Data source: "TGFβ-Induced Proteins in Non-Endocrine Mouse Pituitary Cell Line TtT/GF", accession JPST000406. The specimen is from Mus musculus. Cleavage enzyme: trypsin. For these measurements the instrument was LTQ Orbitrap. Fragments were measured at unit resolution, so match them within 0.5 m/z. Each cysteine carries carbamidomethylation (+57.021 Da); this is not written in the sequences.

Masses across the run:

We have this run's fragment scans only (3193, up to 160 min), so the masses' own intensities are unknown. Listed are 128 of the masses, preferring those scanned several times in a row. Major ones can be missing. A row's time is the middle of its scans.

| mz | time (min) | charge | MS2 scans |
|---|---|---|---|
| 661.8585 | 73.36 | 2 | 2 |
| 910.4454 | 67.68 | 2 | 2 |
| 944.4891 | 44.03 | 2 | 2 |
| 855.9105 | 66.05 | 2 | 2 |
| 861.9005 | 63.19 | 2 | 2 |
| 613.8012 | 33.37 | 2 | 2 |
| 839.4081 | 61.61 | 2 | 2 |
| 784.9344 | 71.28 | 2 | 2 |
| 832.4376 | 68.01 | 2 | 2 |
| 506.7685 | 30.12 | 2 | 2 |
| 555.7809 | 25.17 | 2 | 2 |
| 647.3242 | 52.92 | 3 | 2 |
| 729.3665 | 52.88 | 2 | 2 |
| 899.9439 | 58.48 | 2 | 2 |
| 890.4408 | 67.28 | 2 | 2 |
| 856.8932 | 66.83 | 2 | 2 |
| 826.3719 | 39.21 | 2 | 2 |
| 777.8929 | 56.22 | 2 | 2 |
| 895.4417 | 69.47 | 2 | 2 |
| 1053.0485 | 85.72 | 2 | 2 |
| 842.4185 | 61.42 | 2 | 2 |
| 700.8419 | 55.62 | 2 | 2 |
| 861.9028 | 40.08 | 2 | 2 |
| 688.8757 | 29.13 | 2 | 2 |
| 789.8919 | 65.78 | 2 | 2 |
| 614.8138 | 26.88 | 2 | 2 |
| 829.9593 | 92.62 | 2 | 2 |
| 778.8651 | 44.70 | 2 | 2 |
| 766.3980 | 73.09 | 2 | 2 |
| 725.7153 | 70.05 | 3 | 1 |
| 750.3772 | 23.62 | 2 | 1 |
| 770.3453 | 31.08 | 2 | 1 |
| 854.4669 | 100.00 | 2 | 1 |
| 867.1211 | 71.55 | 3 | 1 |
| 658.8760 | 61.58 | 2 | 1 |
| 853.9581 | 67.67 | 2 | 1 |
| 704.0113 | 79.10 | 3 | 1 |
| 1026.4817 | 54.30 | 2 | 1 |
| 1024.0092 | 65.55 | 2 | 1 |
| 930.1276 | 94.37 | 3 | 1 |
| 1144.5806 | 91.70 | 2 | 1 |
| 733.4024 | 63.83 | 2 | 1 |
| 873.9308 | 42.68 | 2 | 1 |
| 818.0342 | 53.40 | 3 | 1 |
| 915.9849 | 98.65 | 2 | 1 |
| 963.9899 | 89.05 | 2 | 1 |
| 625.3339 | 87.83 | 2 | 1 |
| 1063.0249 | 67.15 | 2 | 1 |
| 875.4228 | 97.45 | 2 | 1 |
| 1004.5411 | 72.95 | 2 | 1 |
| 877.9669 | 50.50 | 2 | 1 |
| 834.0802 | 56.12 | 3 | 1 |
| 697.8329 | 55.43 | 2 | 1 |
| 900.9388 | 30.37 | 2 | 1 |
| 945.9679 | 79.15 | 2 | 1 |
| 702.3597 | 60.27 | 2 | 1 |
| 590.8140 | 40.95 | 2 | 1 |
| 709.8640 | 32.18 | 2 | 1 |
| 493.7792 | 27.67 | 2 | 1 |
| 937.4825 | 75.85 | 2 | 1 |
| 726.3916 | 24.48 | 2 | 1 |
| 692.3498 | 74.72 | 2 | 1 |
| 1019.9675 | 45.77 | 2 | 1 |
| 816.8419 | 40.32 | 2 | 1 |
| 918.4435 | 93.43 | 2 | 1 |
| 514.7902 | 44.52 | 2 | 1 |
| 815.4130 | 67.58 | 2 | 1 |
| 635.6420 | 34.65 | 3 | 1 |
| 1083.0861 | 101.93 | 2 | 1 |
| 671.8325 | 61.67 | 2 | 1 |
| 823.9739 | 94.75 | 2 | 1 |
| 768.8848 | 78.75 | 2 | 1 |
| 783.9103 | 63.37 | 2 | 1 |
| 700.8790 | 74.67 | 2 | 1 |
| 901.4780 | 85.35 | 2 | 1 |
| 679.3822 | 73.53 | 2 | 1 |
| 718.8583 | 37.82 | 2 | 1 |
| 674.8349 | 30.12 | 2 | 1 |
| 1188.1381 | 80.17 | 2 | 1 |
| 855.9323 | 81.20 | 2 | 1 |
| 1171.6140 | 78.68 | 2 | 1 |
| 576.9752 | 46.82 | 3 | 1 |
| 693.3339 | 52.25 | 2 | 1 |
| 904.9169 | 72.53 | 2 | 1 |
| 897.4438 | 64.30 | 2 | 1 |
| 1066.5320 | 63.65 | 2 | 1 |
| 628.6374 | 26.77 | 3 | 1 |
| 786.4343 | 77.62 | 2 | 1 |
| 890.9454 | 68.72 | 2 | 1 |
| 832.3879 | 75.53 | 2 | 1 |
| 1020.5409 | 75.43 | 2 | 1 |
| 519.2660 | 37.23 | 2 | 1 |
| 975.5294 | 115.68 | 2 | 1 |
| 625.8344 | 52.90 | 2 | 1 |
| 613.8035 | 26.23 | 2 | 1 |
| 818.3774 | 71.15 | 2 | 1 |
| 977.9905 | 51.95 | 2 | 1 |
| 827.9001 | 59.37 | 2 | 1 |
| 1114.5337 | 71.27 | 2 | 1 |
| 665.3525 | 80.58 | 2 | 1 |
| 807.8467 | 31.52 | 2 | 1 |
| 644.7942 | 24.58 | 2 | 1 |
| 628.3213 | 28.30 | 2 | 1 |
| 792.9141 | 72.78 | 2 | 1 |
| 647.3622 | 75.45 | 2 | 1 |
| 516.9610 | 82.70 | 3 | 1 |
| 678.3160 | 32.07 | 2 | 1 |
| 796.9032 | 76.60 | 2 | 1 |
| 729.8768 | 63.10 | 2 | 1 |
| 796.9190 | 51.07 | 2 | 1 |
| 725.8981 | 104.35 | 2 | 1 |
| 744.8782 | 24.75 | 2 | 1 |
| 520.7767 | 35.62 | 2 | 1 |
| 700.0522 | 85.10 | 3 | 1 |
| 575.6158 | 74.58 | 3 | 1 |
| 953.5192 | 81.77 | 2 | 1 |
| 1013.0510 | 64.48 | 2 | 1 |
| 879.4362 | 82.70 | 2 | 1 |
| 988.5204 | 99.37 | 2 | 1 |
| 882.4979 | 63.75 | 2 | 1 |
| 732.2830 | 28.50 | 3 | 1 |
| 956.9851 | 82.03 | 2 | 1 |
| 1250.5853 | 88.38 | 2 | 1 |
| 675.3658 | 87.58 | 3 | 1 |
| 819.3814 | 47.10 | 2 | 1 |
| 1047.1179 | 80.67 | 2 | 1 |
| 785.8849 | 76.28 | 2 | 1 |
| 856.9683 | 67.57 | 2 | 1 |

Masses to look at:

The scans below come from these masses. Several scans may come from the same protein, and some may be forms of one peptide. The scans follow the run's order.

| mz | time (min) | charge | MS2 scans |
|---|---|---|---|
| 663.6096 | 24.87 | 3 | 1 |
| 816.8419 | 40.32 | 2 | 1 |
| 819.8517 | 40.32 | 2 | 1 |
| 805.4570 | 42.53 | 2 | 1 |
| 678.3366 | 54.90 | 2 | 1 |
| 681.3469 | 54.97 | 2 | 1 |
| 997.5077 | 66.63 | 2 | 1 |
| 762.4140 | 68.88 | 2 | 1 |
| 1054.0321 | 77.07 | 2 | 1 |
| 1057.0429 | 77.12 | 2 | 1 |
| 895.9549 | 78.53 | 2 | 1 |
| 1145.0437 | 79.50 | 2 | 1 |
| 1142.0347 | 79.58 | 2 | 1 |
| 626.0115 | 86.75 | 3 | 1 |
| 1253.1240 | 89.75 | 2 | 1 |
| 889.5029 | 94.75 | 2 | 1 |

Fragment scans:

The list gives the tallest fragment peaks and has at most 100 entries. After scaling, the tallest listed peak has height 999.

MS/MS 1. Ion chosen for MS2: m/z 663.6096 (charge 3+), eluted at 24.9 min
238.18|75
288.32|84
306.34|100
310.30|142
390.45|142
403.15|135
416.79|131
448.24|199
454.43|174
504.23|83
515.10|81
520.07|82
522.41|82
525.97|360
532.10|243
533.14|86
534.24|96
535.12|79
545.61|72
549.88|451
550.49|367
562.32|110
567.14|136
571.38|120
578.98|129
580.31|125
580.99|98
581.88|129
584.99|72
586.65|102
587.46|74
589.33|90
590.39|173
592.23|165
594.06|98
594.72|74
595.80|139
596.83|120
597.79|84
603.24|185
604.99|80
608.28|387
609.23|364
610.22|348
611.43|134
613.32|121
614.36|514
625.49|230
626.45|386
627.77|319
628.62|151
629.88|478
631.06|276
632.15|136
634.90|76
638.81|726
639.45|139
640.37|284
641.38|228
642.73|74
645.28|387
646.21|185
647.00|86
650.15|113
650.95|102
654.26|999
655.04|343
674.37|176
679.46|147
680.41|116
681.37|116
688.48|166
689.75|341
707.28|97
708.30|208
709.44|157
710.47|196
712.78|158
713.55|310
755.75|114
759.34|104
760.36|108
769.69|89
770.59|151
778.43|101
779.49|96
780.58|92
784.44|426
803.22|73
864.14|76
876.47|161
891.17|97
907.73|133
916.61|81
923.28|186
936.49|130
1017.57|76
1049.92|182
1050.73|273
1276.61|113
Best candidate: VGEEGHEGCSYAVCSEGR[+6.0201]
Confidence in the match: very strong
Source protein: Tensin-2 (Tns2, Q8CGB6)
Explained peaks: 238.18: y2 | 454.43: y4 | 614.36: y5 | 713.55: y6 | 784.44: y7 | 626.45: y11^2 | 525.97: y14^3 | 603.24: b11^2 | 1276.61: b12 | 638.81: b12^2 | 688.48: b13^2 | 876.47: b16^2 | 1017.57: y9-NH3 | 629.88: b12-H2O^2 | 759.34: y13^2 or b14-H2O^2

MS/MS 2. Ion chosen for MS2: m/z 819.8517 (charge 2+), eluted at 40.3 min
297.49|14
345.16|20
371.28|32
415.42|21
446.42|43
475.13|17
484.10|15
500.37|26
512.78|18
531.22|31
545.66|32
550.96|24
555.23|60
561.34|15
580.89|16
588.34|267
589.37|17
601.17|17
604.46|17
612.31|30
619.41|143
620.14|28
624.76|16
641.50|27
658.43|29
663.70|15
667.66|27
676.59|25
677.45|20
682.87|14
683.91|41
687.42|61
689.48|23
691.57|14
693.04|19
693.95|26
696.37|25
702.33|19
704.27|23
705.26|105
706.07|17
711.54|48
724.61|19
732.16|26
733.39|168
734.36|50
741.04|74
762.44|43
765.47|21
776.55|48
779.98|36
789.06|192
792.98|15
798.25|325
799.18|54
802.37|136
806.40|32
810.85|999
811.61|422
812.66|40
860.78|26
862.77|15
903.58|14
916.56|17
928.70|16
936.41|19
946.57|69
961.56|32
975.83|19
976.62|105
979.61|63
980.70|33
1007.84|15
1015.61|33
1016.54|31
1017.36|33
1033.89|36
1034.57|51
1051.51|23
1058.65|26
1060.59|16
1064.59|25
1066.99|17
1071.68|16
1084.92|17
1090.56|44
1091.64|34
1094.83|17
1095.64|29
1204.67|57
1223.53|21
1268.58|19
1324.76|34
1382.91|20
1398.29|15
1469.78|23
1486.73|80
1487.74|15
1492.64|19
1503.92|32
Best candidate: ASFENNCEVGCFAK[+6.0201]
Confidence in the match: very strong
Source protein: Eukaryotic translation initiation factor 6 (Eif6, O55135)
Explained peaks: 371.28: y3 | 588.34: y5 | 687.42: y6 | 976.62: y8 | 1204.67: y10 | 741.04: y12^2 | 1051.51: b9 | 1486.73: b13 | 806.40: b7-NH3 | 1034.57: b9-NH3 | 1469.78: b13-NH3 | 810.85: prec-H2O^2 | 589.37: y5 M+1 | 1487.74: b13 M+1

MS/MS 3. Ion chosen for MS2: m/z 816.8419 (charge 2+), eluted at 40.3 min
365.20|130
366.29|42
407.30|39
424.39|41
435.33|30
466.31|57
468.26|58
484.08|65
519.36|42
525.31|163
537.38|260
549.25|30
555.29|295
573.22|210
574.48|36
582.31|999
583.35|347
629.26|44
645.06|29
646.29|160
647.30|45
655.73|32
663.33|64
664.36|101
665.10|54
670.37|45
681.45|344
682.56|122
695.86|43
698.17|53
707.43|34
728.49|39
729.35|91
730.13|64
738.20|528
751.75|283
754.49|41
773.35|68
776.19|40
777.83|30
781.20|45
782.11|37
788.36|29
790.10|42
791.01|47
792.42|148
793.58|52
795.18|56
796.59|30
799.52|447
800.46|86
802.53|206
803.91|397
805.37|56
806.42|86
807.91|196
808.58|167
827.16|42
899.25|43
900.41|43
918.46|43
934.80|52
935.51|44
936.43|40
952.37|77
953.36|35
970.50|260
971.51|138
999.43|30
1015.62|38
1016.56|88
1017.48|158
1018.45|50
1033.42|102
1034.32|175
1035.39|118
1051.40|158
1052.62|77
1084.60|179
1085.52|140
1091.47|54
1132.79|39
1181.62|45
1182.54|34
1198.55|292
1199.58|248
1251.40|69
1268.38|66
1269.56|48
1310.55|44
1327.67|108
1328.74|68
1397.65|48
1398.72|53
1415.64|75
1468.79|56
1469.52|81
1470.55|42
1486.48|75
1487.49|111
Relative to scan 2, the neutral mass is about 6.02 Da lighter. Recurring here: scan 2's b9. Shifted by that mass: scan 2's y3 to 365.20, y5 to 582.31, y6 to 681.45, y8 to 970.50, y10 to 1198.55.
Best candidate: ASFENNCEVGCFAK
Confidence in the match: very strong
Source protein: Eukaryotic translation initiation factor 6 (Eif6, O55135)
Explained peaks: 365.20: y3 | 525.31: y4 | 582.31: y5 | 681.45: y6 | 970.50: y8 | 1084.60: y9 | 1198.55: y10 | 1327.67: y11 | 738.20: y12^2 | 435.33: b4 | 549.25: b5 | 663.33: b6 | 952.37: b8 | 1051.40: b9 | 1415.64: b12 | 792.42: y7-H2O | 1181.62: y10-NH3 | 1310.55: y11-NH3 | 646.29: b6-NH3 | 805.37: b7-H2O | 806.42: b7-NH3 | 1033.42: b9-H2O | 1091.47: b10-NH3 | 1397.65: b12-H2O | 1469.52: b13-NH3 | 407.30: a4 | 664.36: y6-NH3 or y11^2 | 807.91: prec-H2O^2 | 366.29: y3 M+1 | 583.35: y5 M+1 | 647.30: b6-NH3 M+1 | 682.56: y6 M+1 | 793.58: y7-H2O M+1 | 971.51: y8 M+1 | 1085.52: y9 M+1 | 1182.54: y10-NH3 M+1 | 1199.58: y10 M+1 | 1328.74: y11 M+1 | 1470.55: b13-NH3 M+1

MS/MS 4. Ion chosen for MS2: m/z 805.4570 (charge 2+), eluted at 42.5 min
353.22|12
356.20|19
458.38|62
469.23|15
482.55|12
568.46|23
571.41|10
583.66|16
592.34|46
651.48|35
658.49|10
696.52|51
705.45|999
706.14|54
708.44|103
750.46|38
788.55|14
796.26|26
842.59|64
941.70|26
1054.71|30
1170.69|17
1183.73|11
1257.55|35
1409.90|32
Best candidate: TVPEELVK[+6.0201]PEELSK[+6.0201]
Confidence in the match: very strong
Source protein: Pre-mRNA-processing factor 19 (Prpf19, Q99KP6)
Explained peaks: 353.22: y3 | 708.44: y6 | 842.59: y7 | 941.70: y8 | 1054.71: y9 | 592.34: y10^2 | 1409.90: y12 | 705.45: y12^2 | 1257.55: b11 | 696.52: y12-H2O^2 | 651.48: b6-H2O | 750.46: b7-H2O

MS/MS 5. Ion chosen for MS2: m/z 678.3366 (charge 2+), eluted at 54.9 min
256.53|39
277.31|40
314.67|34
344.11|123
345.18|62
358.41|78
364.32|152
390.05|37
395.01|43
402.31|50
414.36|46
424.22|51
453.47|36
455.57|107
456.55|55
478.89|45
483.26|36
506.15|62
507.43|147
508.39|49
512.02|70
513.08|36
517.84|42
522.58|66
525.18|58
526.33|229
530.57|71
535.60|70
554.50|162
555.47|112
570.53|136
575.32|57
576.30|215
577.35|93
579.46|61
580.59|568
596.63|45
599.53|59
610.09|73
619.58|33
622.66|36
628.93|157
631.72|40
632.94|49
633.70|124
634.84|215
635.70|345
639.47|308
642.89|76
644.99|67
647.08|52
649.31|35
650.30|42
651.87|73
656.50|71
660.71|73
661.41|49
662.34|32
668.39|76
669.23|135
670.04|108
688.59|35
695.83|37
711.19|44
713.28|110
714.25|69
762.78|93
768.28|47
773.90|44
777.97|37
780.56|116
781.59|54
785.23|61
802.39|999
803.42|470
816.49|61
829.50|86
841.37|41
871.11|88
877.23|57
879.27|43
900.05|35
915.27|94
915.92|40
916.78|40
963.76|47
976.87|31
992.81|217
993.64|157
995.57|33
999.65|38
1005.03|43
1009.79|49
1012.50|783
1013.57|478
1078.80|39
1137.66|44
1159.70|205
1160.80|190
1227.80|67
Best candidate: VPFPIPEPDGCK
Confidence in the match: very strong
Source protein: NPC intracellular cholesterol transporter 2 (Npc2, Q9Z0J0)
Explained peaks: 364.32: y3 | 576.30: y5 | 802.39: y7 | 1012.50: y9 | 1159.70: y10 | 580.59: y10^2 | 628.93: y11^2 | 554.50: b5 | 780.56: b7 | 992.81: b9 | 995.57: y9-NH3 | 526.33: a5 | 344.11: b3 or y6-H2O^2 | 669.23: prec-H2O^2 | 577.35: y5 M+1 | 781.59: b7 M+1 | 803.42: y7 M+1 | 993.64: b9 M+1 | 1013.57: y9 M+1 | 1160.80: y10 M+1

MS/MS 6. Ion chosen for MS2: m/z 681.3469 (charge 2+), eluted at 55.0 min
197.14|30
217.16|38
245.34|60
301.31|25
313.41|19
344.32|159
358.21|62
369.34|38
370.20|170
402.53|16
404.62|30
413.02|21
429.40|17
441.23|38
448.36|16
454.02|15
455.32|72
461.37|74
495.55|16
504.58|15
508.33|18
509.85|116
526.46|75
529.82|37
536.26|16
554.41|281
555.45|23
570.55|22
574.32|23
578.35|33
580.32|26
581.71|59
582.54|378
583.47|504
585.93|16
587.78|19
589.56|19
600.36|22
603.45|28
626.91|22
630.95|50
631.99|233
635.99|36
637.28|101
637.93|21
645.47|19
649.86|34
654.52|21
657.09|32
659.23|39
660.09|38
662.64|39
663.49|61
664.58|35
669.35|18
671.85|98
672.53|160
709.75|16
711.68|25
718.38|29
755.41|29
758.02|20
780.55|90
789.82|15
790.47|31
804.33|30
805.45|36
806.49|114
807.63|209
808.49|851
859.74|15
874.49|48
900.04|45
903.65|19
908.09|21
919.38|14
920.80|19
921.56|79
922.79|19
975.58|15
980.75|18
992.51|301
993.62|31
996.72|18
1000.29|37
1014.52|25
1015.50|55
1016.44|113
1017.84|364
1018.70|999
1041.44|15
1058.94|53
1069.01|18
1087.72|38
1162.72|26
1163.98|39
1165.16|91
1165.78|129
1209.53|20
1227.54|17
Against scan 5, this peptide measures about 6.02 Da heavier. The peaks in common include scan 5's b5, b7 and b9. Shifted by that mass: scan 5's y3 to 370.20, y5 to 582.54, y7 to 808.49, y9 to 1018.70, y10 to 1165.78.
Best candidate: VPFPIPEPDGCK[+6.0201]
Confidence in the match: very strong
Source protein: NPC intracellular cholesterol transporter 2 (Npc2, Q9Z0J0)
Explained peaks: 370.20: y3 | 582.54: y5 | 808.49: y7 | 921.56: y8 | 1018.70: y9 | 509.85: y9^2 | 1165.78: y10 | 583.47: y10^2 | 631.99: y11^2 | 197.14: b2 | 344.32: b3 | 441.23: b4 | 554.41: b5 | 780.55: b7 | 992.51: b9 | 790.47: y7-H2O | 526.46: a5 | 672.53: prec-H2O^2 | 555.45: b5 M+1 | 993.62: b9 M+1

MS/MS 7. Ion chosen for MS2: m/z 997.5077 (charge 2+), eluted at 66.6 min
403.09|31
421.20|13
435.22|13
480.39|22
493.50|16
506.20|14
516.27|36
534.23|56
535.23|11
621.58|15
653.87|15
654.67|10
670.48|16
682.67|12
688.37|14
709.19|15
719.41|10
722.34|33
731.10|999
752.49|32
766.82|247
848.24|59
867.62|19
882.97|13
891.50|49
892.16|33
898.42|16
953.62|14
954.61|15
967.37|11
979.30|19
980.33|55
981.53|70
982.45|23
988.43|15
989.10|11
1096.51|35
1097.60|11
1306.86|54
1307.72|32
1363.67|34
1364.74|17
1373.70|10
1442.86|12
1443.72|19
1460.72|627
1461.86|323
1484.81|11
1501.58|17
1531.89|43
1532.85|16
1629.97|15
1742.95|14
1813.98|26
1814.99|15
Best candidate: VLSYAPGPLDNDMQQLAR[+6.0201]
Confidence in the match: very strong
Source protein: Sepiapterin reductase (Spr, Q64105)
Explained peaks: 752.49: y6 | 981.53: y8 | 1096.51: y9 | 1306.86: y11 | 1363.67: y12 | 1460.72: y13 | 731.10: y13^2 | 1531.89: y14 | 766.82: y14^2 | 848.24: y15^2 | 891.50: y16^2 | 534.23: b5 | 1813.98: b17 | 516.27: b5-H2O | 535.23: b5 M+1 | 982.45: y8 M+1 | 1097.60: y9 M+1 | 1307.72: y11 M+1 | 1364.74: y12 M+1 | 1461.86: y13 M+1 | 1532.85: y14 M+1 | 1814.99: b17 M+1

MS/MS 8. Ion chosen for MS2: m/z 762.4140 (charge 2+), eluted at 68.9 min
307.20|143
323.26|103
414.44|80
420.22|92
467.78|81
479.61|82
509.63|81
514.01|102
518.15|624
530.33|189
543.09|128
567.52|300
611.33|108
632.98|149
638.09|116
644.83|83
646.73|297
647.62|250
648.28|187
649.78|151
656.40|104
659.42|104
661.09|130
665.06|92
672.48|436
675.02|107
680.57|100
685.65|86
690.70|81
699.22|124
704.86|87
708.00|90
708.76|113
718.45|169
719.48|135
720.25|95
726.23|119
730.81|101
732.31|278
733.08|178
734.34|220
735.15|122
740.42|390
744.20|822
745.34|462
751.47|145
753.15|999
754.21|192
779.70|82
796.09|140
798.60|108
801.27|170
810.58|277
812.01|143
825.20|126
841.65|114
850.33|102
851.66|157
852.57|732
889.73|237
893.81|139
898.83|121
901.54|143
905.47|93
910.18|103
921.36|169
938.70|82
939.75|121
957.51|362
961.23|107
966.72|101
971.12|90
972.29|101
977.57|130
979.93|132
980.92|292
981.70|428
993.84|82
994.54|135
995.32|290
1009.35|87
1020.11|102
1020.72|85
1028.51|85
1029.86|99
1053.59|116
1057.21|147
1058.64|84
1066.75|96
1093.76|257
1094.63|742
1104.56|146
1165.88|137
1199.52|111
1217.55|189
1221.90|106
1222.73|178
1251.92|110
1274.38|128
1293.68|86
Best candidate: VMAGALEGDLFIGPK[+6.0201]
Confidence in the match: weak
Also possible: VMAGALEGDIFIGPK[+6.0201] (weak)
Source protein: Beta-centractin (Actr1b, Q8R5C5) (or a close relative)
Explained peaks (first sequence): 307.20: y3 | 420.22: y4 | 567.52: y5 | 680.57: y6 | 852.57: y8 | 981.70: y9 | 1094.63: y10 | 1165.88: y11 | 1222.73: y12 | 1293.68: y13 | 672.48: b7 | 957.51: b10 | 1104.56: b11 | 1217.55: b12 | 753.15: prec-H2O^2

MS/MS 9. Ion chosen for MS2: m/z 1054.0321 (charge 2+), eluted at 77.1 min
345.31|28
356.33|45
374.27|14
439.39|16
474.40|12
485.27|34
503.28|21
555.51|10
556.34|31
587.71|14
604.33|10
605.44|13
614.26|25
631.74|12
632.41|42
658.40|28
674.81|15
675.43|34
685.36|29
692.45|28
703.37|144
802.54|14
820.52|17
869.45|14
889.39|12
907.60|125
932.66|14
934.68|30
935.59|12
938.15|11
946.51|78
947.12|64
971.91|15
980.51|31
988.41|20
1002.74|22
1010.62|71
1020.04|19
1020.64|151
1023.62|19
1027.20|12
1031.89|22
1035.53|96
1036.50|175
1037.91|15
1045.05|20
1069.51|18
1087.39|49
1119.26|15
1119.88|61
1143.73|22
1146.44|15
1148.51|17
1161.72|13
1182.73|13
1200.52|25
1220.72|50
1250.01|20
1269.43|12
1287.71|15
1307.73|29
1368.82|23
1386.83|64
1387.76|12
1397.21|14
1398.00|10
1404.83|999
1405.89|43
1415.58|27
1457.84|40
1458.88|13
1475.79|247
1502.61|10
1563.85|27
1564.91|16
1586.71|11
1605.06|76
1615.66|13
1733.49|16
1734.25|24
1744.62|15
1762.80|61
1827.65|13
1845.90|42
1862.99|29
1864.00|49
Best candidate: FPEEEAPSTVLSQSLFTPK
Confidence in the match: very strong
Source protein: Dolichyl-diphosphooligosaccharide--protein glycosyltransferase subunit 2 (Rpn2, Q9DBG6)
Explained peaks: 345.31: y3 | 692.45: y6 | 907.60: y8 | 1020.64: y9 | 1119.88: y10 | 1220.72: y11 | 1307.73: y12 | 1404.83: y13 | 1475.79: y14 | 1605.06: y15 | 1862.99: y17 | 980.51: y18^2 | 503.28: b4 | 632.41: b5 | 703.37: b6 | 988.41: b9 | 1087.39: b10 | 1200.52: b11 | 1415.58: b13 | 1762.80: b16 | 1864.00: b17 | 1002.74: y9-H2O | 1386.83: y13-H2O | 1457.84: y14-H2O | 356.33: b3-H2O | 485.27: b4-H2O | 614.26: b5-H2O | 685.36: b6-H2O | 1387.76: y13-H2O M+1 | 1405.89: y13 M+1

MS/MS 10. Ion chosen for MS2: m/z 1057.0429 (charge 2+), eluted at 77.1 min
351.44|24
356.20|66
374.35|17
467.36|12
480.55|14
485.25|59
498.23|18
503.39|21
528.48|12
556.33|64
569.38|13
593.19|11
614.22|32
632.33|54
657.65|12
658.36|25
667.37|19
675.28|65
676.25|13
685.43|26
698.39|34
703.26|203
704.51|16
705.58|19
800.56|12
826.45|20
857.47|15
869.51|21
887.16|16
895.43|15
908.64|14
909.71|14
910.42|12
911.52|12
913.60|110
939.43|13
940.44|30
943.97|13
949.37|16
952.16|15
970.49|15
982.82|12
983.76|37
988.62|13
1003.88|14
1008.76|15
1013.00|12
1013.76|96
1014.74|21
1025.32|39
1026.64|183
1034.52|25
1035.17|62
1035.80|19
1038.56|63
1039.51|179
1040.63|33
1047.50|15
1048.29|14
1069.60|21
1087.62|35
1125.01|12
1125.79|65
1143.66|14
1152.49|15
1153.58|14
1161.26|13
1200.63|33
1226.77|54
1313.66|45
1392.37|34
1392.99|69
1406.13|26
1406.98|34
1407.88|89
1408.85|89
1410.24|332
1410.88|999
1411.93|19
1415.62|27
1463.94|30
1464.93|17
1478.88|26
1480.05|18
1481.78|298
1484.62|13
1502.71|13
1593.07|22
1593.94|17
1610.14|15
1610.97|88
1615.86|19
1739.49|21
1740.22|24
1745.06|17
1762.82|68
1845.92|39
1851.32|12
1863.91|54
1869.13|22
Relative to scan 9, the neutral mass is about 6.02 Da heavier. The peaks in common include scan 9's b4, b5, b6, b10, b11, b13, b16 and b17. Shifted by that mass: that scan's y3 to 351.44, y6 to 698.39, y8 to 913.60, y9 to 1026.64, y10 to 1125.79.
Best candidate: FPEEEAPSTVLSQSLFTPK[+6.0201]
Confidence in the match: very strong
Source protein: Dolichyl-diphosphooligosaccharide--protein glycosyltransferase subunit 2 (Rpn2, Q9DBG6)
Explained peaks: 351.44: y3 | 698.39: y6 | 913.60: y8 | 1026.64: y9 | 1125.79: y10 | 1226.77: y11 | 1313.66: y12 | 1410.88: y13 | 1481.78: y14 | 1610.97: y15 | 1869.13: y17 | 983.76: y18^2 | 503.39: b4 | 632.33: b5 | 703.26: b6 | 1087.62: b10 | 1200.63: b11 | 1415.62: b13 | 1615.86: b15 | 1762.82: b16 | 1863.91: b17 | 1463.94: y14-H2O | 356.20: b3-H2O | 485.25: b4-H2O | 614.22: b5-H2O | 685.43: b6-H2O | 869.51: b8-H2O | 1069.60: b10-H2O | 1845.92: b17-H2O | 675.28: a6 | 1411.93: y13 M+1

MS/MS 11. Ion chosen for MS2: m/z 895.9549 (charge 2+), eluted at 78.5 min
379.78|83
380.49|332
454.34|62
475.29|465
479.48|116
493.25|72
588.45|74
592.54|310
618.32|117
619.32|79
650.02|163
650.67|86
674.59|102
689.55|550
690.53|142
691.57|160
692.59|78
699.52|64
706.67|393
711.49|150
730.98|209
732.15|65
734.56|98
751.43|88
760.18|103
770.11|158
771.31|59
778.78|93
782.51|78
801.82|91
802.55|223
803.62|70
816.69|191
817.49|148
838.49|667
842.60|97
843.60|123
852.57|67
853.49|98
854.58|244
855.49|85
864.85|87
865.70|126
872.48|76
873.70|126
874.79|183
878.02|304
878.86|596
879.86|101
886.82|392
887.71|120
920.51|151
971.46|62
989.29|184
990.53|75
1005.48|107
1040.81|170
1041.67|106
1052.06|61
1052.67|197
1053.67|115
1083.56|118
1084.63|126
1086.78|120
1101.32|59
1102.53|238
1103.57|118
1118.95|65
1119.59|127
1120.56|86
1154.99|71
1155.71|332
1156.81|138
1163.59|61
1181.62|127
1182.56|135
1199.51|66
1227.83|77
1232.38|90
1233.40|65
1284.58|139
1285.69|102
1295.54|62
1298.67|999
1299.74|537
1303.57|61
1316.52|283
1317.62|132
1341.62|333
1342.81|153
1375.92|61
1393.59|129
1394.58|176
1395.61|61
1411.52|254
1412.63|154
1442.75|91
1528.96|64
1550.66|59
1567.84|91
Best candidate: FSNTGEDWYVLVGVAK[+6.0201]
Confidence in the match: very strong
Source protein: Splicing factor 3B subunit 3 (Sf3b3, Q921M3)
Explained peaks: 380.49: y4 | 479.48: y5 | 592.54: y6 | 691.57: y7 | 854.58: y8 | 1040.81: y9 | 1155.71: y10 | 1341.62: y12 | 1442.75: y13 | 751.43: b7 | 1199.51: b10 | 1411.52: b12 | 1567.84: b14 | 674.59: y7-NH3 | 618.32: b6-H2O | 1181.62: b10-H2O | 1182.56: b10-NH3 | 1295.54: b11-NH3 | 1393.59: b12-H2O | 1394.58: b12-NH3 | 1550.66: b14-NH3 | 1284.58: y11 or a11 | 886.82: prec-H2O^2 | 692.59: y7 M+1 | 855.49: y8 M+1 | 1041.67: y9 M+1 | 1156.81: y10 M+1 | 1342.81: y12 M+1 | 1395.61: b12-NH3 M+1 | 1412.63: b12 M+1

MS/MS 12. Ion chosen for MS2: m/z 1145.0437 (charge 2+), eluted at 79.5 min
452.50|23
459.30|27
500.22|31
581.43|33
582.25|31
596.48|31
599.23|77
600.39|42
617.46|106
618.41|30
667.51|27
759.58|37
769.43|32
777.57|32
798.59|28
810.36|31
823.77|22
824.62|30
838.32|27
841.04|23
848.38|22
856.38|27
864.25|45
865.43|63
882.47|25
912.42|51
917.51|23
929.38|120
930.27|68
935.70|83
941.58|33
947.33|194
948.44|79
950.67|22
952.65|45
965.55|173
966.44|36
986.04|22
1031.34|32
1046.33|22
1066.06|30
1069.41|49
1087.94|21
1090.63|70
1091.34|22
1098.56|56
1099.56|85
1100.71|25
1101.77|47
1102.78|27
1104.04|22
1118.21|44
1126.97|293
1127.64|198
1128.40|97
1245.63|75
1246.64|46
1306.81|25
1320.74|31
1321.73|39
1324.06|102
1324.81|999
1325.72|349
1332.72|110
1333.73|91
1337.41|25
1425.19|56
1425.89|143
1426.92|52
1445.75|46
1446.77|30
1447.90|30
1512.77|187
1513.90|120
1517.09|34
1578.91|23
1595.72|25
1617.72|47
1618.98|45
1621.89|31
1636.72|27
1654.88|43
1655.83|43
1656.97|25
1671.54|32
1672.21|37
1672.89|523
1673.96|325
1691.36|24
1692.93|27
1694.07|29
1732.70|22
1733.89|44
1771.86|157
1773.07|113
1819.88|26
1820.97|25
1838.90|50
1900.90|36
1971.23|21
Best candidate: GTCAQVCSTPQFEELESVLK[+6.0201]
Confidence in the match: very strong
Source protein: Kinectin (Ktn1, Q61595)
Explained peaks: 452.50: y4 | 581.43: y5 | 952.65: y8 | 1099.56: y9 | 1324.81: y11 | 1425.89: y12 | 1512.77: y13 | 1672.89: y14 | 1771.86: y15 | 617.46: b6 | 777.57: b7 | 965.55: b9 | 1595.72: b14 | 935.70: y8-NH3 | 1306.81: y11-H2O | 1654.88: y14-H2O | 500.22: b5-H2O | 599.23: b6-H2O | 947.33: b9-H2O | 1320.74: b12-NH3 | 1819.88: b16-H2O | 618.41: b6 M+1 | 966.44: b9 M+1 | 1100.71: y9 M+1 | 1325.72: y11 M+1 | 1426.92: y12 M+1 | 1513.90: y13 M+1 | 1673.96: y14 M+1

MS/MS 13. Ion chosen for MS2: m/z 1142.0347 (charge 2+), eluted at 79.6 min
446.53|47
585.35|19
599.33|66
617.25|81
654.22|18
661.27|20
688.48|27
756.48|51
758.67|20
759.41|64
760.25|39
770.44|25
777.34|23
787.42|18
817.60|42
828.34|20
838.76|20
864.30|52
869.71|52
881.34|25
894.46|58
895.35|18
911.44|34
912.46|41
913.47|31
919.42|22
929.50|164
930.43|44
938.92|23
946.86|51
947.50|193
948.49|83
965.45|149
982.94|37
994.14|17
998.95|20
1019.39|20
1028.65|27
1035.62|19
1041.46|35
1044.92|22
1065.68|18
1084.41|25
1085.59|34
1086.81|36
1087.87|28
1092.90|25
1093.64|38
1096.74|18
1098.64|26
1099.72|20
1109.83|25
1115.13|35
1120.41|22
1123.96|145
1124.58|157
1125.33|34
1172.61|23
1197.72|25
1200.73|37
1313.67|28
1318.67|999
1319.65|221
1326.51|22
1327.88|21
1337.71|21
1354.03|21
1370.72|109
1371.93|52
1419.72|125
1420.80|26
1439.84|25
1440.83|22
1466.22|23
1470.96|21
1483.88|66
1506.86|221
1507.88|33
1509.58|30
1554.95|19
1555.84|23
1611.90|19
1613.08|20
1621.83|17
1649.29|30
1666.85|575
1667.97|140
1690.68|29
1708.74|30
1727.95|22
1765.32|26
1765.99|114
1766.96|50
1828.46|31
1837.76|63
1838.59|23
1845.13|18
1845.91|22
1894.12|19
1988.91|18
Compared with scan 12, the neutral mass is about 6.02 Da lighter. The peaks in common include scan 12's b6, b7 and b9. Moved by the same mass: that scan's y9 to 1093.64, y11 to 1318.67, y12 to 1419.72, y13 to 1506.86, y14 to 1666.85.
Best candidate: GTCAQVCSTPQFEELESVLK
Confidence in the match: very strong
Source protein: Kinectin (Ktn1, Q61595)
Explained peaks: 688.48: y6 | 817.60: y7 | 1093.64: y9 | 1318.67: y11 | 1419.72: y12 | 1506.86: y13 | 1666.85: y14 | 1765.99: y15 | 617.25: b6 | 777.34: b7 | 864.30: b8 | 965.45: b9 | 1337.71: b12 | 1708.74: b15 | 1837.76: b16 | 929.50: y8-NH3 | 599.33: b6-H2O | 759.41: b7-H2O | 1690.68: b15-H2O | 947.50: y16^2 or b9-H2O | 930.43: y8-NH3 M+1 | 1319.65: y11 M+1 | 1420.80: y12 M+1 | 1507.88: y13 M+1 | 1667.97: y14 M+1 | 1766.96: y15 M+1 | 1838.59: b16 M+1

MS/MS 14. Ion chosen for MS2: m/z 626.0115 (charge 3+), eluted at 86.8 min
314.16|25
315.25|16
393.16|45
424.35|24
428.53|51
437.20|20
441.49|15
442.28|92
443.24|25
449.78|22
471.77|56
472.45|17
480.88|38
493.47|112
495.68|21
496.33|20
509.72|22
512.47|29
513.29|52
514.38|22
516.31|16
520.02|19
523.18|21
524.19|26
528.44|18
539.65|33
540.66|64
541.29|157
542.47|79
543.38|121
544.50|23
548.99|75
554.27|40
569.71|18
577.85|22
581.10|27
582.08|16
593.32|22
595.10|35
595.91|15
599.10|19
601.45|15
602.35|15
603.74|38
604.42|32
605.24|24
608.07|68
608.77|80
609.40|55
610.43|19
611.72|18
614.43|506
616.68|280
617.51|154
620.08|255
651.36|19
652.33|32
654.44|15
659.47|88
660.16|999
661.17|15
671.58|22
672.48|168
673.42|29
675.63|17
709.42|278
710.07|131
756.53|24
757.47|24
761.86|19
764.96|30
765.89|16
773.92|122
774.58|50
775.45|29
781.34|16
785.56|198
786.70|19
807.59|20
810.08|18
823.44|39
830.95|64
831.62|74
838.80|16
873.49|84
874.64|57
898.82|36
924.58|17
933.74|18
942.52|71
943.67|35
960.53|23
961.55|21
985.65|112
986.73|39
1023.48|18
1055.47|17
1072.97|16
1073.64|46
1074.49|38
Best candidate: QSDQVSFVSLIEDLK[+6.0201]R[+6.0201]
Confidence in the match: very strong
Source protein: Kinectin (Ktn1, Q61595)
Explained peaks: 543.38: y4 | 672.48: y5 | 785.56: y6 | 985.65: y8 | 493.47: y8^2 | 616.68: y10^2 | 660.16: y11^2 | 709.42: y12^2 | 773.92: y13^2 | 442.28: b4-NH3 | 541.29: b5-NH3 | 873.49: b8-H2O | 620.08: prec-H2O^3 | 443.24: b4-NH3 M+1 | 544.50: y4 M+1 | 673.42: y5 M+1 | 786.70: y6 M+1 | 986.73: y8 M+1

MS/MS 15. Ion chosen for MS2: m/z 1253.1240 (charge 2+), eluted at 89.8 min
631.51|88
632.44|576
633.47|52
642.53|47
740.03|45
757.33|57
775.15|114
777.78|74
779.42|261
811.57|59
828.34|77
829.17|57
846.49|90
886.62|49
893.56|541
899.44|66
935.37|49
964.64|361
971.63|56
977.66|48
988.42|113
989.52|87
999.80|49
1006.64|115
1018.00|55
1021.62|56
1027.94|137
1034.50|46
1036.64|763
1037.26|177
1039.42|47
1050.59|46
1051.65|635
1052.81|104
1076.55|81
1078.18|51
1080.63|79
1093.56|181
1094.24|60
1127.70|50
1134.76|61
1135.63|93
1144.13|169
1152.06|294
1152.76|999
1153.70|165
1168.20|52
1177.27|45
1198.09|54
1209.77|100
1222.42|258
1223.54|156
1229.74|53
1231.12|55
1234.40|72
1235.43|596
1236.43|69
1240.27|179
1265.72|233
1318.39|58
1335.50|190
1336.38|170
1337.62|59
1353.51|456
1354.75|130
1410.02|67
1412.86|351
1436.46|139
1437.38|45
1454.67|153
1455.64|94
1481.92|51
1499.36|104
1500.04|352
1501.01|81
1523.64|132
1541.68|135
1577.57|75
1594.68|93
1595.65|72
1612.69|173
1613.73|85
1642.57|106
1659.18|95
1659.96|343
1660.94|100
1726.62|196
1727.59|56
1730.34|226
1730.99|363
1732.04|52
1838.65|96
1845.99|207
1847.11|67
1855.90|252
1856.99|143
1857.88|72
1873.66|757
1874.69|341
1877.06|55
Best candidate: AFTNPEDACSFITSANFPALVVK[+6.0201]
Confidence in the match: very strong
Source protein: Trifunctional purine biosynthetic protein adenosine-3 (Gart, Q64737)
Explained peaks: 632.44: y6 | 779.42: y7 | 893.56: y8 | 964.64: y9 | 1051.65: y10 | 1152.76: y11 | 1265.72: y12 | 1412.86: y13 | 1500.04: y14 | 1659.96: y15 | 1730.99: y16 | 1845.99: y17 | 1036.64: y19^2 | 1144.13: y21^2 | 775.15: b7 | 846.49: b8 | 1006.64: b9 | 1353.51: b12 | 1454.67: b13 | 1541.68: b14 | 1612.69: b15 | 1726.62: b16 | 1873.66: b17 | 1134.76: y11-H2O | 1481.92: y14-H2O | 757.33: b7-H2O | 828.34: b8-H2O | 988.42: b9-H2O | 1076.55: b10-NH3 | 1222.42: b11-H2O | 1335.50: b12-H2O | 1523.64: b14-H2O | 1594.68: b15-H2O | 1855.90: b17-H2O | 1093.56: b10 or y20^2 | 1052.81: y10 M+1 | 1153.70: y11 M+1 | 1336.38: b12-H2O M+1 | 1455.64: b13 M+1 | 1501.01: y14 M+1 | 1613.73: b15 M+1 | 1660.94: y15 M+1 | 1727.59: b16 M+1 | 1732.04: y16 M+1 | 1847.11: y17 M+1 | 1856.99: b17-H2O M+1 | 1874.69: b17 M+1

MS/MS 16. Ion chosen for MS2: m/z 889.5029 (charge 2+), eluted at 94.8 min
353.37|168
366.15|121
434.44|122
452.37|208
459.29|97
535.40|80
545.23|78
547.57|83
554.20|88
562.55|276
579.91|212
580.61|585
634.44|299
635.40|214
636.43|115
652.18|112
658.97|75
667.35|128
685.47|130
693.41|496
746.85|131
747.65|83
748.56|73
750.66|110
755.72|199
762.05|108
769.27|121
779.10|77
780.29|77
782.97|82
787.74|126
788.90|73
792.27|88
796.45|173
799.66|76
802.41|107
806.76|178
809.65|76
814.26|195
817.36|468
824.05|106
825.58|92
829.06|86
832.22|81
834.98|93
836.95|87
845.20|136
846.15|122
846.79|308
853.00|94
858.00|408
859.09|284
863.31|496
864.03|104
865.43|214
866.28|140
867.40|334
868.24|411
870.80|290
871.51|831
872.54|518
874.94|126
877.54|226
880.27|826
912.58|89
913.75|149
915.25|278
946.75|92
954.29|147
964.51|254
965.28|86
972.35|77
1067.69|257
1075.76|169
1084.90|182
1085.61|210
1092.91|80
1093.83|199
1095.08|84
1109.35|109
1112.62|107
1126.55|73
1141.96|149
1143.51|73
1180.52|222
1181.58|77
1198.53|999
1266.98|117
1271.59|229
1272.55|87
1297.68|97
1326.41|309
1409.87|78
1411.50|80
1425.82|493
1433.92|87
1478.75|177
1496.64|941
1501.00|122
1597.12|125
Best candidate: TVEELLETGLIQVATR[+6.0201]
Confidence in the match: very strong
Source protein: Kinectin (Ktn1, Q61595)
Explained peaks: 452.37: y4 | 693.41: y6 | 863.31: y8 | 964.51: y9 | 459.29: b4 | 814.26: b7 | 915.25: b8 | 972.35: b9 | 1085.61: b10 | 1198.53: b11 | 1326.41: b12 | 1425.82: b13 | 1496.64: b14 | 780.29: y14-H2O^2 | 554.20: b5-H2O | 667.35: b6-H2O | 954.29: b9-H2O | 1180.52: b11-H2O | 1478.75: b14-H2O | 880.27: prec-H2O^2 | 1181.58: b11-H2O M+1

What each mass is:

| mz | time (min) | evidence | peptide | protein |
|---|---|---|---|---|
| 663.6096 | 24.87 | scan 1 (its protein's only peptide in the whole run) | VGEEGHEGCSYAVCSEGR[+6.0201] | Tns2 (rests on one peptide) |
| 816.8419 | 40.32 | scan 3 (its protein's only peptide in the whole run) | ASFENNCEVGCFAK | Eif6 (rests on one peptide) |
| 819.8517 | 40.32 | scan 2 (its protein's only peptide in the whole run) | ASFENNCEVGCFAK[+6.0201] | Eif6 (rests on one peptide) |
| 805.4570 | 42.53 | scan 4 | TVPEELVK[+6.0201]PEELSK[+6.0201] | Prpf19 |
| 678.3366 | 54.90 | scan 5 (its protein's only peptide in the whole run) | VPFPIPEPDGCK | Npc2 (rests on one peptide) |
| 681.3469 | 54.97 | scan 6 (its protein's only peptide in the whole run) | VPFPIPEPDGCK[+6.0201] | Npc2 (rests on one peptide) |
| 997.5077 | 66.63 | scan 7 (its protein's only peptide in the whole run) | VLSYAPGPLDNDMQQLAR[+6.0201] | Spr (rests on one peptide) |
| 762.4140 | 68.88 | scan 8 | VMAGALEGDLFIGPK[+6.0201] (I or L uncertain) | Actr1b (or a close relative) |
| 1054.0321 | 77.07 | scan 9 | FPEEEAPSTVLSQSLFTPK | Rpn2 |
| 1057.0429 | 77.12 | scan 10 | FPEEEAPSTVLSQSLFTPK[+6.0201] | Rpn2 |
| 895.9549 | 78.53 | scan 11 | FSNTGEDWYVLVGVAK[+6.0201] | Sf3b3 |
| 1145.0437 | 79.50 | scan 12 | GTCAQVCSTPQFEELESVLK[+6.0201] | Ktn1 |
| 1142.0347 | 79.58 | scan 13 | GTCAQVCSTPQFEELESVLK | Ktn1 |
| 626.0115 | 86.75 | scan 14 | QSDQVSFVSLIEDLK[+6.0201]R[+6.0201] | Ktn1 |
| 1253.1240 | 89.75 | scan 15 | AFTNPEDACSFITSANFPALVVK[+6.0201] | Gart |
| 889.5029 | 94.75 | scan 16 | TVEELLETGLIQVATR[+6.0201] | Ktn1 |

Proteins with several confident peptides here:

- Scans 12, 13, 14 and 16: 3 peptides of Kinectin (Ktn1, Q61595). These scans cover residues 749-764, 789-804 and 897-916 of its 1327 residues.